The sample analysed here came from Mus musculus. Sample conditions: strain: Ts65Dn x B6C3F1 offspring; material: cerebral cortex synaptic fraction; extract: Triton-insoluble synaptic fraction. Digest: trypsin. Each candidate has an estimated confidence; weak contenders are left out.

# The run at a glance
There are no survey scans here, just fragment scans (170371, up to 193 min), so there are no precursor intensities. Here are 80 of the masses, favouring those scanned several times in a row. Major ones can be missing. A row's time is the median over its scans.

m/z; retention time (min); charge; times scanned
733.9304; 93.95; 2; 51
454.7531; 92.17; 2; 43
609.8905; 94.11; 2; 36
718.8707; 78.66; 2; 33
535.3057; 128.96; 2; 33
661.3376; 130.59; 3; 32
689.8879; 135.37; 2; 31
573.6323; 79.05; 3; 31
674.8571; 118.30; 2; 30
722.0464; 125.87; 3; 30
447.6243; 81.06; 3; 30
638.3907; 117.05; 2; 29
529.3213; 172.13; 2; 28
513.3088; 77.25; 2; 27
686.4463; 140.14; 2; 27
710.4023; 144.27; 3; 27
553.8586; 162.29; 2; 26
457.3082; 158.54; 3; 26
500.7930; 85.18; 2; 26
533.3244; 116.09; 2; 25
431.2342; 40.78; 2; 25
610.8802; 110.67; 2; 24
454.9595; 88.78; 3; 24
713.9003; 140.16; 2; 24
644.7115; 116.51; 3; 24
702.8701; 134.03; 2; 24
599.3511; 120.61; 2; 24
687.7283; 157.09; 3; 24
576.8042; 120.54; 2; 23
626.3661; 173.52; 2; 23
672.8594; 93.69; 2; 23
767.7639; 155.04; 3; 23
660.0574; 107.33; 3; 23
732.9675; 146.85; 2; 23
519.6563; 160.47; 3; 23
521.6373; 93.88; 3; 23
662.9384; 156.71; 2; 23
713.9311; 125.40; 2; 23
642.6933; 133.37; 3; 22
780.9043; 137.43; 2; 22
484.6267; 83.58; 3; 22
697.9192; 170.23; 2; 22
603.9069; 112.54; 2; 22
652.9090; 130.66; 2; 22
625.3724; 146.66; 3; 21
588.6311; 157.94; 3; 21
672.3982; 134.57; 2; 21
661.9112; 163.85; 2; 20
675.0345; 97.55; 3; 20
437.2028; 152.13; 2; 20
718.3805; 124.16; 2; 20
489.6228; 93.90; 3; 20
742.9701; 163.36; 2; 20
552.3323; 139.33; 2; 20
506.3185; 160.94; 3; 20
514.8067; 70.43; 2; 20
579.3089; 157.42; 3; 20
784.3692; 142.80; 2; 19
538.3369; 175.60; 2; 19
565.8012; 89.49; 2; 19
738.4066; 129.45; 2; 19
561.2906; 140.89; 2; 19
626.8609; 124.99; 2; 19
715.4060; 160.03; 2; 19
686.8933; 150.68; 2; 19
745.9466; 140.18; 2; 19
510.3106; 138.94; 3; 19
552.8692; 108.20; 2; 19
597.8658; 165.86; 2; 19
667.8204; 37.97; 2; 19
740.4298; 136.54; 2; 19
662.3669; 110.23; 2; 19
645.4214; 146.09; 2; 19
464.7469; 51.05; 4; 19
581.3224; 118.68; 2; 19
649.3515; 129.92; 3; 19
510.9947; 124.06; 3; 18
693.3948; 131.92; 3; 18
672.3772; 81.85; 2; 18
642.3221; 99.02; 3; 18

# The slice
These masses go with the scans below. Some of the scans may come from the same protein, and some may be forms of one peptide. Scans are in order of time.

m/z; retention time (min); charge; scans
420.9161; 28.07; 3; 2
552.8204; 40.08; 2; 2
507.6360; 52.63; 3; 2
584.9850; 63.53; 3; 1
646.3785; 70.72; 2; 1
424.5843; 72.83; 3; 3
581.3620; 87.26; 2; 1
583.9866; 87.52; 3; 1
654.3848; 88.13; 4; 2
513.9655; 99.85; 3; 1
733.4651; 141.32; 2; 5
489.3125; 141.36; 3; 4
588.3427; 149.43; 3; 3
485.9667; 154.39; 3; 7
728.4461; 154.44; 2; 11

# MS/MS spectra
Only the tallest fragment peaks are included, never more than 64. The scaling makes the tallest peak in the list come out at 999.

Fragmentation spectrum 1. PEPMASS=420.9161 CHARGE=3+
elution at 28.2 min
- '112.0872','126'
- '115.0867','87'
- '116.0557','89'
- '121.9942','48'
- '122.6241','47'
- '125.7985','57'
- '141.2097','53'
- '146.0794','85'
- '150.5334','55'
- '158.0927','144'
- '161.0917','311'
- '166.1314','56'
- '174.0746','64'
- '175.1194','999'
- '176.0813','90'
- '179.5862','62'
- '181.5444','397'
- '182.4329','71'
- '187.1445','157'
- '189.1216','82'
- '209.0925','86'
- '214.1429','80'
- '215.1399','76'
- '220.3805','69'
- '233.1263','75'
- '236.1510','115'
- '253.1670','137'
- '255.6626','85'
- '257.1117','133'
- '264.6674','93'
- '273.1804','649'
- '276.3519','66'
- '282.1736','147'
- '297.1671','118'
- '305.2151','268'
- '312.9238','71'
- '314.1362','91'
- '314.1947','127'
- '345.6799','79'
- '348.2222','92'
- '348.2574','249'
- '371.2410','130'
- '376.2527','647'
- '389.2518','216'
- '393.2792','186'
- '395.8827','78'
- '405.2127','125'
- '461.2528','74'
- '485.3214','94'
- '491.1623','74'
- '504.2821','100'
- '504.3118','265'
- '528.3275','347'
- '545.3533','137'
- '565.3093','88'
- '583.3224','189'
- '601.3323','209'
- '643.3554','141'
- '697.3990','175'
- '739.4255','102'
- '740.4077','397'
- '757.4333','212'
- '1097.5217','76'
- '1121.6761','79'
What each peak is: {"175.1194": "y_1 +R", "545.3533": "y_4 +TLR", "273.1804": "y_4^2+", "757.4333": "y_6 +PD", "376.2527": "b_1 +[+304.2071]-A", "504.3118": "b_2 +Q", "158.0927": "y_1-NH3", "314.1947": "y_2-NH3", "214.1429": "y_3-NH3^2+", "528.3275": "y_4-NH3", "264.6674": "y_4-NH3^2+", "643.3554": "y_5-NH3", "739.4255": "y_6-H2O", "740.4077": "y_6-NH3", "348.2574": "a_1", "187.1445": "int. TL-CO", "215.1399": "int. TL", "314.1362": "int. PDT", "371.2410": "int. TLR", "583.3224": "int. PDTLR", "112.0872": "imm. R-NH3", "305.2151": "cleaved tag"}
Rank 1: [+304.2071]-AQPDTLRR 90%

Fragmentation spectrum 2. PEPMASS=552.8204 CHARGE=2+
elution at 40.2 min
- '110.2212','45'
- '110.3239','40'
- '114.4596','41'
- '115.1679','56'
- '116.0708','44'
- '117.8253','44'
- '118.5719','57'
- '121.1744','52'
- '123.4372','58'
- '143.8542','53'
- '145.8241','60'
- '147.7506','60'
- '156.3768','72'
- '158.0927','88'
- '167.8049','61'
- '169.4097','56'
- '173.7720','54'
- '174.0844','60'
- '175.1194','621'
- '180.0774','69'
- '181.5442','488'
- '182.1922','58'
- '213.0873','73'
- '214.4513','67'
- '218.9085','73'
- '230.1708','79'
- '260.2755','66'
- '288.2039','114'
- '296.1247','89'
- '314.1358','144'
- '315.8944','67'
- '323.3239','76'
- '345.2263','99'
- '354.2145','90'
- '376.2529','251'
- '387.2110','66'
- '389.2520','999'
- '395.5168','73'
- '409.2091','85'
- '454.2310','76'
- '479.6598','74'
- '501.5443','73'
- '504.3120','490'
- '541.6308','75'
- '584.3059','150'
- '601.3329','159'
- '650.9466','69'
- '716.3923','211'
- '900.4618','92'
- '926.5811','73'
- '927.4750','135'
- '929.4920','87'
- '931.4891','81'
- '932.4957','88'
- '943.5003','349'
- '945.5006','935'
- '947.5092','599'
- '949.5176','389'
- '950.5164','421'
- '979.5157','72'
Compared with scan 1, the neutral mass is about 156.10 Da lighter. The peaks in common include scan 1's b_1, b_2 and y_1. Shifted by that mass: that scan's y_4 to 389.2520 (y_3 here), y_6 to 601.3329 (y_5 here).
What each peak is: {"175.1194": "y_1 +R", "288.2039": "y_2 +L", "389.2520": "y_3 +T", "601.3329": "y_5 +PD", "376.2529": "b_1 +[+304.2071]-A", "504.3120": "b_2 +Q", "716.3923": "b_4 +PD", "158.0927": "y_1-NH3", "584.3059": "y_5-NH3", "296.1247": "int. PDT-H2O", "314.1358": "int. PDT"}
Rank 1: [+304.2071]-AQPDTLR 60%

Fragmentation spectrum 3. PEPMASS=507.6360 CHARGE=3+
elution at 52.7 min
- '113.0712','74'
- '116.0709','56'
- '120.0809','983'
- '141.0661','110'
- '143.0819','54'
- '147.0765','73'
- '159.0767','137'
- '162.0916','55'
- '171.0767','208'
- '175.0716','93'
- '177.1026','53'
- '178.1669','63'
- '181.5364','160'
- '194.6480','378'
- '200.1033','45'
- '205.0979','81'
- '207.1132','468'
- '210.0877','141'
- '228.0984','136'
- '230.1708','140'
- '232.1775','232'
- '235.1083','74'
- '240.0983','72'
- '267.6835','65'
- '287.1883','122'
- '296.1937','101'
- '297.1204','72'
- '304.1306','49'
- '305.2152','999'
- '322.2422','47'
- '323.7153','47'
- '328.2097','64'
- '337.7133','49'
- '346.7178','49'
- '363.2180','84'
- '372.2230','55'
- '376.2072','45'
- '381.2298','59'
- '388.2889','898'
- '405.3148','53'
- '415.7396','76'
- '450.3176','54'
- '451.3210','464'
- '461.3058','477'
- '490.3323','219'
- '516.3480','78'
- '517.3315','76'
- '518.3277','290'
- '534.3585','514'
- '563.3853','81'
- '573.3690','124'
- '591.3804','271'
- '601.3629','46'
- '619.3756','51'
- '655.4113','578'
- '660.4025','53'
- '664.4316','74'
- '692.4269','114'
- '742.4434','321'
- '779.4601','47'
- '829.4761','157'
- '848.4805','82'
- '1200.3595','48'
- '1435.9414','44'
What each peak is: {"451.3210": "y_1 +K[+304.2071]", "655.4113": "y_3 +FG", "328.2097": "y_3^2+", "742.4434": "y_4 +S", "829.4761": "y_5 +S", "534.3585": "b_2 +TK[+304.2071]", "267.6835": "b_2^2+", "591.3804": "b_3 +G", "296.1937": "b_3^2+", "692.4269": "b_4 +T", "346.7178": "b_4^2+", "779.4601": "b_5 +S", "490.3323": "y_2-H2O", "516.3480": "b_2-H2O", "517.3315": "b_2-NH3", "573.3690": "b_3-H2O", "287.1883": "b_3-H2O^2+", "337.7133": "b_4-H2O^2+", "381.2298": "b_5-H2O^2+", "848.4805": "b_6-H2O", "563.3853": "a_3", "664.4316": "a_4", "141.0661": "int. GT-H2O", "147.0765": "int. SS-CO", "159.0767": "int. GT", "175.0716": "int. SS", "177.1026": "int. FG-CO", "205.0979": "int. FG", "207.1132": "int. SF-CO", "235.1083": "int. SF", "120.0809": "imm. F", "305.2152": "cleaved tag"}
Rank 1: TK[+304.2071]GTSSFGK[+304.2071] 99%

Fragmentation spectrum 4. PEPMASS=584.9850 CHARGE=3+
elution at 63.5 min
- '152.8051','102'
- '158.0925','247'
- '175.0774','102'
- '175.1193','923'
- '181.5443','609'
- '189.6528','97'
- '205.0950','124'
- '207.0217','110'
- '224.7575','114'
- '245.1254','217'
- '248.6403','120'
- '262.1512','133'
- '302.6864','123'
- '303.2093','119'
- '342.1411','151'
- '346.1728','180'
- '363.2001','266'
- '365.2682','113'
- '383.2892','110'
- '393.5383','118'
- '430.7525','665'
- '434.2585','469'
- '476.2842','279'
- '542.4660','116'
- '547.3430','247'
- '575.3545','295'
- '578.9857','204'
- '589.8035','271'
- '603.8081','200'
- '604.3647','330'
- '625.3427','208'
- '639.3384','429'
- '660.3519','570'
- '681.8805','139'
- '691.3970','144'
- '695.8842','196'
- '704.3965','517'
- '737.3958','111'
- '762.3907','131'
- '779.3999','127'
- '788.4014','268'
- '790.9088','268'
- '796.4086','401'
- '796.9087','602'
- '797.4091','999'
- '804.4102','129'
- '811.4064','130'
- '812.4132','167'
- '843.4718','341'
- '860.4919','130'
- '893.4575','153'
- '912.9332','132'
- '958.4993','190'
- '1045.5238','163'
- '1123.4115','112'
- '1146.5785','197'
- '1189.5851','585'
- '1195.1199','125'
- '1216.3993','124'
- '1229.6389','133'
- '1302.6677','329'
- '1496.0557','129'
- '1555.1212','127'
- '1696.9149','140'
What each peak is: {"175.1193": "y_1 +R", "262.1512": "y_2 +S", "363.2001": "y_3 +T", "476.2842": "y_4 +L", "575.3545": "y_5 +V", "704.3965": "y_6 +E", "860.4919": "y_7 +R", "430.7525": "y_7^2+", "603.8081": "y_11^2+", "660.3519": "y_12^2+ +I", "434.2585": "b_1 +[+304.2071]-E", "547.3430": "b_2 +I", "604.3647": "b_3 +G", "691.3970": "b_4 +S", "893.4575": "b_6 +SD", "589.8035": "b_8^2+ +RE", "639.3384": "b_9^2+ +V", "695.8842": "b_10^2+ +L", "158.0925": "y_1-NH3", "245.1254": "y_2-NH3", "346.1728": "y_3-NH3", "843.4718": "y_7-NH3", "958.4993": "y_8-NH3", "1045.5238": "y_9-NH3", "1189.5851": "y_11-NH3", "1302.6677": "y_12-NH3", "737.3958": "b_11-H2O^2+", "578.9857": "precursor-H2O^3+"}
Rank 1: [+304.2071]-EIGSSDREVLTSR 99%

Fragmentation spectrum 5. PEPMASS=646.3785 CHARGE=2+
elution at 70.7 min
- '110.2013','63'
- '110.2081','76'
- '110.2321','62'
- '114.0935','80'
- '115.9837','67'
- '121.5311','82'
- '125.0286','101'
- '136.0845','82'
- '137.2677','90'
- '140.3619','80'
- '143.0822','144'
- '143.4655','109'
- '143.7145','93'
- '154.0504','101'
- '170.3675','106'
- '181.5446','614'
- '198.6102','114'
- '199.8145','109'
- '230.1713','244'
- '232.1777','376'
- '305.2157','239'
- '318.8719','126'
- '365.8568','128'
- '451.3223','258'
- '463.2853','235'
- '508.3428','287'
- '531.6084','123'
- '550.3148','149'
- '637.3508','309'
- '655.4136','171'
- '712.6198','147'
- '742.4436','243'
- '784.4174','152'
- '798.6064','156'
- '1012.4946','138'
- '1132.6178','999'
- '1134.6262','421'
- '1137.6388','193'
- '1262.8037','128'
Against scan 3, this peptide measures about 229.14 Da lighter. The peaks in common include that scan's y_1, y_3 and y_4. Moved by the same mass: that scan's b_4 to 463.2853 (b_2 here), b_5 to 550.3148 (b_3 here).
What each peak is: {"451.3223": "y_1 +K[+304.2071]", "508.3428": "y_2 +G", "655.4136": "y_3 +F", "742.4436": "y_4 +S", "463.2853": "b_2 +[+304.2071]-GT", "550.3148": "b_3 +S", "637.3508": "b_4 +S", "784.4174": "b_5 +F", "305.2157": "cleaved tag"}
Rank 1: [+304.2071]-GTSSFGK[+304.2071] 98%

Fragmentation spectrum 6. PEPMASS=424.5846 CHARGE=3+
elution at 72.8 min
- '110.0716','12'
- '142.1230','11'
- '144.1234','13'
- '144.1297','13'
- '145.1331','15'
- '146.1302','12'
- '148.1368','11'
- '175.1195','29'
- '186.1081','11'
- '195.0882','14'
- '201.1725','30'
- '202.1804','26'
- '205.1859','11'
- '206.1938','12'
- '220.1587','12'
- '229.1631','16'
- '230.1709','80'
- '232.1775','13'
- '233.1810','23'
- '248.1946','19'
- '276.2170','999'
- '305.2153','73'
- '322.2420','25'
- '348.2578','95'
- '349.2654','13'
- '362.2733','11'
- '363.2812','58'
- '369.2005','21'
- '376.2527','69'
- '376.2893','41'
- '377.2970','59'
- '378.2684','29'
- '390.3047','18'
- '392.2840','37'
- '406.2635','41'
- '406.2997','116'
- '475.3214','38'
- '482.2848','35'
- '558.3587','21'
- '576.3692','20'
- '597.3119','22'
What each peak is: {"175.1195": "y_1 +R", "369.2005": "y_3 +GH", "482.2848": "y_4 +L", "597.3119": "y_5 +D", "376.2527": "b_1 +[+304.2071]-A", "475.3214": "b_2 +V", "576.3692": "b_3 +T", "558.3587": "b_3-H2O", "348.2578": "a_1", "110.0716": "imm. H", "305.2153": "cleaved tag"}
Rank 1: [+304.2071]-AVTVDLGHR 99%

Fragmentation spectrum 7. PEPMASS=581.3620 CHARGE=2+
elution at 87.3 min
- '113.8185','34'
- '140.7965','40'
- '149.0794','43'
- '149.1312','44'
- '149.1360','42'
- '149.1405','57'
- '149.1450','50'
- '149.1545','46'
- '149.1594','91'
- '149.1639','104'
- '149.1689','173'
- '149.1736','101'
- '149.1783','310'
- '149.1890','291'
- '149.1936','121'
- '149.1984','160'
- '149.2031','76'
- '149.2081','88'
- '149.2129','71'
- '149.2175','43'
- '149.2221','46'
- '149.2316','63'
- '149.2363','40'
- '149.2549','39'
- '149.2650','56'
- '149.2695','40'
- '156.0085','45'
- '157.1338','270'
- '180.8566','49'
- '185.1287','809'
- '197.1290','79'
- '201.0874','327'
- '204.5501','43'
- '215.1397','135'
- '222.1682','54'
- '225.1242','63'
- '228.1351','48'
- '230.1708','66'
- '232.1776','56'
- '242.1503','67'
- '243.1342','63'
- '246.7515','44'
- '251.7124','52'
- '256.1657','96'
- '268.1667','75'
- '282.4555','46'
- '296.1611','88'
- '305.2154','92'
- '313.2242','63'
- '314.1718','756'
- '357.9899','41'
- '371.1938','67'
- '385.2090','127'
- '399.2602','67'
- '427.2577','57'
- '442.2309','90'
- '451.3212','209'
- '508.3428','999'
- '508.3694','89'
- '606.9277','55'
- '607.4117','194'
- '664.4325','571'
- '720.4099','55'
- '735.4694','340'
What each peak is: {"451.3212": "y_1 +K[+304.2071]", "508.3428": "y_2 +G", "607.4117": "y_3 +V", "664.4325": "y_4 +G", "735.4694": "y_5 +A", "185.1287": "b_2 +IA", "314.1718": "b_3 +E", "427.2577": "b_4 +L", "296.1611": "b_3-H2O", "157.1338": "a_2", "399.2602": "a_4", "201.0874": "int. AE", "215.1397": "int. EL-CO", "225.1242": "int. EL-H2O", "228.1351": "int. AGV", "242.1503": "int. LAG", "243.1342": "int. EL", "371.1938": "int. ELAG", "385.2090": "int. AELA", "305.2154": "cleaved tag"}
Rank 1: IAELAGVGK[+304.2071] 99%

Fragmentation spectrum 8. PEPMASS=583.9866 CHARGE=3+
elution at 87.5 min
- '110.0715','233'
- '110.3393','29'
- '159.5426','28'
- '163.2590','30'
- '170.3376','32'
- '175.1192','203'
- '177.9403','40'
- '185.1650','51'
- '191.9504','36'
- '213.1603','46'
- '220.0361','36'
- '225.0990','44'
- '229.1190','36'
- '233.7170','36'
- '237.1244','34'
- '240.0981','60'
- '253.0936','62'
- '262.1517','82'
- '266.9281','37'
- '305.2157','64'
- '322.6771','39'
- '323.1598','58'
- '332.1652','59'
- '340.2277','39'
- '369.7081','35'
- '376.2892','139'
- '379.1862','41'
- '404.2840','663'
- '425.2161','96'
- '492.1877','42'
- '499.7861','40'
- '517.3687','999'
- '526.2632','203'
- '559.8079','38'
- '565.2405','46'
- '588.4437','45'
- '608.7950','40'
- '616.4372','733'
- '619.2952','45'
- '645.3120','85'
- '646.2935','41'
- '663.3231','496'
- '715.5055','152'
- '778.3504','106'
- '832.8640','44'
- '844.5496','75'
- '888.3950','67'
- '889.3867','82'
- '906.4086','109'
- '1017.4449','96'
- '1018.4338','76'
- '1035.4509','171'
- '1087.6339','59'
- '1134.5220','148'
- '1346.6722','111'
What each peak is: {"175.1192": "y_1 +R", "262.1517": "y_2 +S", "425.2161": "y_3 +Y", "526.2632": "y_4 +T", "663.3231": "y_5 +H", "332.1652": "y_5^2+", "778.3504": "y_6 +D", "906.4086": "y_7 +Q", "1035.4509": "y_8 +E", "1134.5220": "y_9 +V", "1346.6722": "y_11 +LV", "404.2840": "b_1 +[+304.2071]-V", "517.3687": "b_2 +L", "616.4372": "b_3 +V", "715.5055": "b_4 +V", "844.5496": "b_5 +E", "1087.6339": "b_7 +QD", "645.3120": "y_5-H2O", "646.2935": "y_5-NH3", "323.1598": "y_5-H2O^2+", "888.3950": "y_7-H2O", "889.3867": "y_7-NH3", "1017.4449": "y_8-H2O", "1018.4338": "y_8-NH3", "376.2892": "a_1", "588.4437": "a_3", "185.1650": "int. LV-CO", "213.1603": "int. LV", "225.0990": "int. DH-CO", "229.1190": "int. VE", "253.0936": "int. DH", "110.0715": "imm. H", "305.2157": "cleaved tag"}
Rank 1: [+304.2071]-VLVVEQDHTYSR 99%

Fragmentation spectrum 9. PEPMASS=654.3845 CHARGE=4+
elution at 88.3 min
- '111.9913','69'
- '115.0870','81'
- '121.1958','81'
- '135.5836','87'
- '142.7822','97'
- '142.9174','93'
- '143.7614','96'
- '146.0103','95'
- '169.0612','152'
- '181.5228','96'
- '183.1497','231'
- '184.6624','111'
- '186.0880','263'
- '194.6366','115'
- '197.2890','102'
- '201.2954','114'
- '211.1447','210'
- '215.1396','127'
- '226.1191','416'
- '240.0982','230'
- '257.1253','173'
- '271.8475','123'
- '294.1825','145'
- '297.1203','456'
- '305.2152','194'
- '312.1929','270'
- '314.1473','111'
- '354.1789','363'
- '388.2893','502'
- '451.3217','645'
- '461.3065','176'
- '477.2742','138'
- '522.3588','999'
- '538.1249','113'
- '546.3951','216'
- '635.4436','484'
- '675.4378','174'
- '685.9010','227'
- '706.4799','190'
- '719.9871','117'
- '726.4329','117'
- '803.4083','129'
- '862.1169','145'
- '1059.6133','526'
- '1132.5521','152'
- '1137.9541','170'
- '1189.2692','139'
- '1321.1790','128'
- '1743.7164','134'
What each peak is: {"451.3217": "y_1 +K[+304.2071]", "522.3588": "y_2 +A", "635.4436": "y_3 +L", "706.4799": "y_4 +A", "546.3951": "b_2 +LK[+304.2071]", "675.4378": "b_3 +E", "1059.6133": "b_7", "685.9010": "b_10^2+ +PIT", "257.1253": "int. GQA", "294.1825": "int. PIT-H2O", "312.1929": "int. PIT", "314.1473": "int. QGQ", "354.1789": "int. PQQ", "305.2152": "cleaved tag"}
Rank 1: LK[+304.2071]EQGQAPITPQQGQALAK[+304.2071] 90%

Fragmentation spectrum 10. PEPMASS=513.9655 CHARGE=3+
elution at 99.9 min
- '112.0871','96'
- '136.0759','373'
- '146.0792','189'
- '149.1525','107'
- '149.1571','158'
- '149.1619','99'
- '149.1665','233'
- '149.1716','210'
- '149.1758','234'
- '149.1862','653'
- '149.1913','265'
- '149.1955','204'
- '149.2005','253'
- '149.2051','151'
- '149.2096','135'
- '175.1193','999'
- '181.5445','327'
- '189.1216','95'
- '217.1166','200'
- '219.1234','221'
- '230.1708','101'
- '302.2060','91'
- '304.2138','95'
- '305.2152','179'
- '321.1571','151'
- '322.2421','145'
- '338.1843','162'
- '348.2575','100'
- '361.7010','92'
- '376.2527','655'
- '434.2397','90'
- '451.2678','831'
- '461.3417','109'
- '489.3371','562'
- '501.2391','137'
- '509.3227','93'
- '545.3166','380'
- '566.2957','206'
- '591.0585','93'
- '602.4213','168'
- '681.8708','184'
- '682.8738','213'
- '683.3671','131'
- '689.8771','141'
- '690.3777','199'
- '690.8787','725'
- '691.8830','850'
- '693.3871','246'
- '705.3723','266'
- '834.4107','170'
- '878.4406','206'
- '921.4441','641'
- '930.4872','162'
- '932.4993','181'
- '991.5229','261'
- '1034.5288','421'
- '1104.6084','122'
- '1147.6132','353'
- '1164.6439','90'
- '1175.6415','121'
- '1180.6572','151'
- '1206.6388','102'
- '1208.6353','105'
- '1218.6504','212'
What each peak is: {"175.1193": "y_1 +R", "338.1843": "y_2 +Y", "451.2678": "y_3 +L", "566.2957": "y_4 +D", "361.7010": "y_5^2+ +R", "1164.6439": "y_9", "376.2527": "b_1 +[+304.2071]-A", "489.3371": "b_2 +I", "602.4213": "b_3 +L", "545.3166": "b_7^2+", "321.1571": "y_2-NH3", "434.2397": "y_3-NH3", "705.3723": "y_5-NH3", "834.4107": "y_6-NH3", "921.4441": "y_7-NH3", "1034.5288": "y_8-NH3", "1147.6132": "y_9-NH3", "348.2575": "a_1", "461.3417": "a_2", "112.0871": "imm. R-NH3", "136.0759": "imm. Y", "305.2152": "cleaved tag"}
Rank 1: [+304.2071]-AILSERDLYR 99%

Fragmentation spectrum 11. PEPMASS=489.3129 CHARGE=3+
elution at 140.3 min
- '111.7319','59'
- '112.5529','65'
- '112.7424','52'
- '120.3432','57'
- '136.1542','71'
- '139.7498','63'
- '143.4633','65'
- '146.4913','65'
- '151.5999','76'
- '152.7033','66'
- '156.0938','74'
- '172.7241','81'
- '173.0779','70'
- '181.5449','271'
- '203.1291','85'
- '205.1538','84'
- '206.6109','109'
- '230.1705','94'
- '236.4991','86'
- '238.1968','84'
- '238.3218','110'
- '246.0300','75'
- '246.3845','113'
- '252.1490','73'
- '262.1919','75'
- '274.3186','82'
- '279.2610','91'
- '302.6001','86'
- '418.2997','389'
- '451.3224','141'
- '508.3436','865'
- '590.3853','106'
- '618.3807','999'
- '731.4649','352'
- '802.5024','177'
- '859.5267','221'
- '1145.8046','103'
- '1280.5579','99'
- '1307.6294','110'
Against scan 7, the neutral mass is about 304.21 Da heavier. The peaks in common include that scan's y_1 and y_2. Moved by the same mass: scan 7's b_3 to 618.3807, b_4 to 731.4649.
What each peak is: {"451.3224": "y_1 +K[+304.2071]", "508.3436": "y_2 +G", "418.2997": "b_1 +[+304.2071]-I", "618.3807": "b_3 +AE", "731.4649": "b_4 +L", "802.5024": "b_5 +A", "859.5267": "b_6 +G", "590.3853": "a_3"}
Rank 1: [+304.2071]-IAELAGVGK[+304.2071] 99%

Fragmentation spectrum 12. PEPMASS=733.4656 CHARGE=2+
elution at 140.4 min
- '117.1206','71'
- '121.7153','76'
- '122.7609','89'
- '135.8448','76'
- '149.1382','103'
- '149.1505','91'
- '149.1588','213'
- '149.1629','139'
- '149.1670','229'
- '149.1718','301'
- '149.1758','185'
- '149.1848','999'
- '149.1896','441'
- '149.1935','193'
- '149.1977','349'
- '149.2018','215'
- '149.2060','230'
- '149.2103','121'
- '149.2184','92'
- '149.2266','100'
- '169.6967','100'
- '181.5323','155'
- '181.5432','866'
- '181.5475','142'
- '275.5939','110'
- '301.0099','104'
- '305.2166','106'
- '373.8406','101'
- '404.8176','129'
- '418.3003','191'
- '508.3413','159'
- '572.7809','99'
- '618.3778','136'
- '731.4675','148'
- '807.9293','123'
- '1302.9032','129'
The same neutral mass as scan 11, in a different charge state and at about the same time. The peaks in common include scan 11's b_1, b_3, b_4 and y_2.
What each peak is: {"508.3413": "y_2 +GK[+304.2071]", "418.3003": "b_1 +[+304.2071]-I", "618.3778": "b_3 +AE", "731.4675": "b_4 +L", "305.2166": "cleaved tag"}
Rank 1: [+304.2071]-IAELAGVGK[+304.2071] 90%

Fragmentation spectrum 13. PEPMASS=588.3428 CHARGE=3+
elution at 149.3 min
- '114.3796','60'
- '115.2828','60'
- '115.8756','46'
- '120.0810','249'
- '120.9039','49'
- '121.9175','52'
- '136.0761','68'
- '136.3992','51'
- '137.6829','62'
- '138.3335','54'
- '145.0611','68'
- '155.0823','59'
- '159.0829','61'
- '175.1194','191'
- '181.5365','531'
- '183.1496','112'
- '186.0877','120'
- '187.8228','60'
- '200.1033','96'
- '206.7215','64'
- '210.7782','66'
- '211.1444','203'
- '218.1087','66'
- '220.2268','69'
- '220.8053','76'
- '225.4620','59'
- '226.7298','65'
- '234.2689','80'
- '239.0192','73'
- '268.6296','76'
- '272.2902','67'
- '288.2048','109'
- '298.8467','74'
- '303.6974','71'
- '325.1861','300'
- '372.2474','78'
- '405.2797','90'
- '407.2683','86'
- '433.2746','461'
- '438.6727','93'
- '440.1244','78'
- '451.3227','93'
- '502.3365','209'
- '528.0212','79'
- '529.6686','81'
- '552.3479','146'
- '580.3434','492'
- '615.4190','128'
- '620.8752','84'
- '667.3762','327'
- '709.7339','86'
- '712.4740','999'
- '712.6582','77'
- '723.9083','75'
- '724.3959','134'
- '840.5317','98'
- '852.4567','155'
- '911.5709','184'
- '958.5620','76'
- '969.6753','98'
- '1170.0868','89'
What each peak is: {"175.1194": "y_1 +R", "288.2048": "y_2 +L", "502.3365": "y_4 +LT", "615.4190": "y_5 +L", "712.4740": "y_6 +P", "840.5317": "y_7 +Q", "911.5709": "y_8 +A", "433.2746": "b_2 +[+304.2071]-GA", "580.3434": "b_3 +F", "667.3762": "b_4 +S", "724.3959": "b_5 +G", "852.4567": "b_6 +Q", "405.2797": "a_2", "552.3479": "a_3", "145.0611": "int. SG", "183.1496": "int. PL-CO", "186.0877": "int. GQ", "200.1033": "int. QA", "211.1444": "int. PL", "120.0810": "imm. F"}
Rank 1: [+304.2071]-GAFSGQAQPLLTLR 99%

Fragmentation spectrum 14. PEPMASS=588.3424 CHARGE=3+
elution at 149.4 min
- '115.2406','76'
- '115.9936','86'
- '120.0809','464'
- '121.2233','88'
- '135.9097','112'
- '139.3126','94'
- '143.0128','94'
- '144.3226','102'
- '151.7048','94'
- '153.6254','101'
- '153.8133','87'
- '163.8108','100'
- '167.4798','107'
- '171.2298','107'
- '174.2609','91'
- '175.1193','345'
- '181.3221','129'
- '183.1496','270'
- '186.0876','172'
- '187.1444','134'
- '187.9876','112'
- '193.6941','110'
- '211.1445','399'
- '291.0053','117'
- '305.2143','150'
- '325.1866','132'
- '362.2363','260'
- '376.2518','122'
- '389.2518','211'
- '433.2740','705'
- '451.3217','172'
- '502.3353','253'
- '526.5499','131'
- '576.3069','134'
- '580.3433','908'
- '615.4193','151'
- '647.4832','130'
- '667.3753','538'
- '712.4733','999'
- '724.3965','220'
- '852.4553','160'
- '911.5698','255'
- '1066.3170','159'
Same precursor as scan 13 and at about the same time. The peaks in common include that scan's b_4, b_5, b_6, y_1, y_4, y_5, y_6 and y_8.
What each peak is: {"175.1193": "y_1 +R", "389.2518": "y_3 +TL", "502.3353": "y_4 +L", "615.4193": "y_5 +L", "712.4733": "y_6 +P", "911.5698": "y_8 +AQ", "362.2363": "b_1 +[+304.2071]-G", "433.2740": "b_2 +A", "580.3433": "b_3 +F", "667.3753": "b_4 +S", "724.3965": "b_5 +G", "852.4553": "b_6 +Q", "183.1496": "int. PL-CO", "186.0876": "int. GQ", "211.1445": "int. PL", "120.0809": "imm. F", "305.2143": "cleaved tag"}
Rank 1: [+304.2071]-GAFSGQAQPLLTLR 99%

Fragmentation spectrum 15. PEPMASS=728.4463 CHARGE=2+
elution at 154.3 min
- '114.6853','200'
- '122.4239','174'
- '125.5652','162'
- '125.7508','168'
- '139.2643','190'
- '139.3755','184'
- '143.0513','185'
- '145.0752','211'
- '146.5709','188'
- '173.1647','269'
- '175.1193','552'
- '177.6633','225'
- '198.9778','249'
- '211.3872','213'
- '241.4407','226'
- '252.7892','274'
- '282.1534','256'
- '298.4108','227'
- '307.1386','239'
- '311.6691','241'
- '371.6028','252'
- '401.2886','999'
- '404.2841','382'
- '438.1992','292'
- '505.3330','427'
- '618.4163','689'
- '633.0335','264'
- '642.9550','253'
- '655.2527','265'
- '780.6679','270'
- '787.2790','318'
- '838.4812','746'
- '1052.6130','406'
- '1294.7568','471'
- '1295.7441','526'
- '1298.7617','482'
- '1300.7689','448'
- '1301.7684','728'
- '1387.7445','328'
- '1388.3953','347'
What each peak is: {"175.1193": "y_1 +R", "401.2886": "y_3 +IL", "838.4812": "y_8", "1052.6130": "y_10 +TL", "404.2841": "b_1 +[+304.2071]-V", "505.3330": "b_2 +T", "618.4163": "b_3 +L", "438.1992": "int. PAGPD"}
Rank 1: [+304.2071]-VTLPAGPDILR 99%

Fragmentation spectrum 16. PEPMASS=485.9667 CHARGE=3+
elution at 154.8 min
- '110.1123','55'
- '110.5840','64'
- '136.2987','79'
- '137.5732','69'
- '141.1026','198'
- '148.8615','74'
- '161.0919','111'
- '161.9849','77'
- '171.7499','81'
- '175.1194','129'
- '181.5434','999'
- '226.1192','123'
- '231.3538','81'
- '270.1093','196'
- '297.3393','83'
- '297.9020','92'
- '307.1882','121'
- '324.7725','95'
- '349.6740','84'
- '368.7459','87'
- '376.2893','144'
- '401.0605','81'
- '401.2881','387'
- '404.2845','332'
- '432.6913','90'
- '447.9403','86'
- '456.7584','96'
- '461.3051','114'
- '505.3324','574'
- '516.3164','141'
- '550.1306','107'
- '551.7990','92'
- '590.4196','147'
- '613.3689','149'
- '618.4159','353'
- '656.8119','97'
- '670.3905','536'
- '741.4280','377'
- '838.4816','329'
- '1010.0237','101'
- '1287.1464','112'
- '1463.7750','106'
The same neutral mass as scan 15, in a different charge state and at about the same time. The peaks in common include scan 15's b_1, b_2, b_3, y_1, y_3 and y_8.
What each peak is: {"175.1194": "y_1 +R", "401.2881": "y_3 +IL", "516.3164": "y_4 +D", "613.3689": "y_5 +P", "307.1882": "y_5^2+", "670.3905": "y_6 +G", "741.4280": "y_7 +A", "838.4816": "y_8 +P", "404.2845": "b_1 +[+304.2071]-V", "505.3324": "b_2 +T", "618.4159": "b_3 +L", "376.2893": "a_1", "590.4196": "a_3", "226.1192": "int. PAG", "270.1093": "int. GPD"}
Rank 1: [+304.2071]-VTLPAGPDILR 99%

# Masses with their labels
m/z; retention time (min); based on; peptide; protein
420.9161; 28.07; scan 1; [+304.2071]-AQPDTLRR; Rhog
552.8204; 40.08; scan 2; [+304.2071]-AQPDTLR (uncertain); Rhog, if the peptide is right
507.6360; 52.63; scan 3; TK[+304.2071]GTSSFGK[+304.2071]; Rpl37
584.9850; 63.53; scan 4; [+304.2071]-EIGSSDREVLTSR; Pnpt1
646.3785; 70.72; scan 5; [+304.2071]-GTSSFGK[+304.2071]; Rpl37
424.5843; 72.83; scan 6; [+304.2071]-AVTVDLGHR; Pnpt1
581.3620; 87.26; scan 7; IAELAGVGK[+304.2071]; Foxred1
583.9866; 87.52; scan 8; [+304.2071]-VLVVEQDHTYSR; Foxred1
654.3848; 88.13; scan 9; LK[+304.2071]EQGQAPITPQQGQALAK[+304.2071]; Rhog
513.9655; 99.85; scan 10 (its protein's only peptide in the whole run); [+304.2071]-AILSERDLYR; Akap8l (rests on one peptide)
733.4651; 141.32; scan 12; [+304.2071]-IAELAGVGK[+304.2071]; Foxred1
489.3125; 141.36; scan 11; [+304.2071]-IAELAGVGK[+304.2071]; Foxred1
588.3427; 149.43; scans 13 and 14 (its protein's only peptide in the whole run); [+304.2071]-GAFSGQAQPLLTLR; Tbc1d5 (rests on one peptide)
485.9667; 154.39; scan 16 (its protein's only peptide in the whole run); [+304.2071]-VTLPAGPDILR; Mal2 (rests on one peptide)
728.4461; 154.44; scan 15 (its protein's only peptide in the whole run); [+304.2071]-VTLPAGPDILR; Mal2 (rests on one peptide)

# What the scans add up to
- Scans 1 and 9: 2 peptides of Rho-related GTP-binding protein RhoG (Rhog, P84096). These scans cover residues 121-147 of its 191 residues. Scan 2 may belong here too.
- Scans 3 and 5: 2 peptides of Large ribosomal subunit protein eL37 (Rpl37, Q9D823). These scans cover residues 2-10 of its 97 residues.
- Scans 4 and 6: 2 peptides of Polyribonucleotide nucleotidyltransferase 1, mitochondrial (Pnpt1, Q8K1R3). These scans cover residues 46-54 and 120-132 of its 783 residues.
- Scans 7, 8, 11 and 12: 2 peptides of FAD-dependent oxidoreductase domain-containing protein 1 (Foxred1, Q3TQB2). These scans cover residues 94-105 and 299-307 of its 487 residues.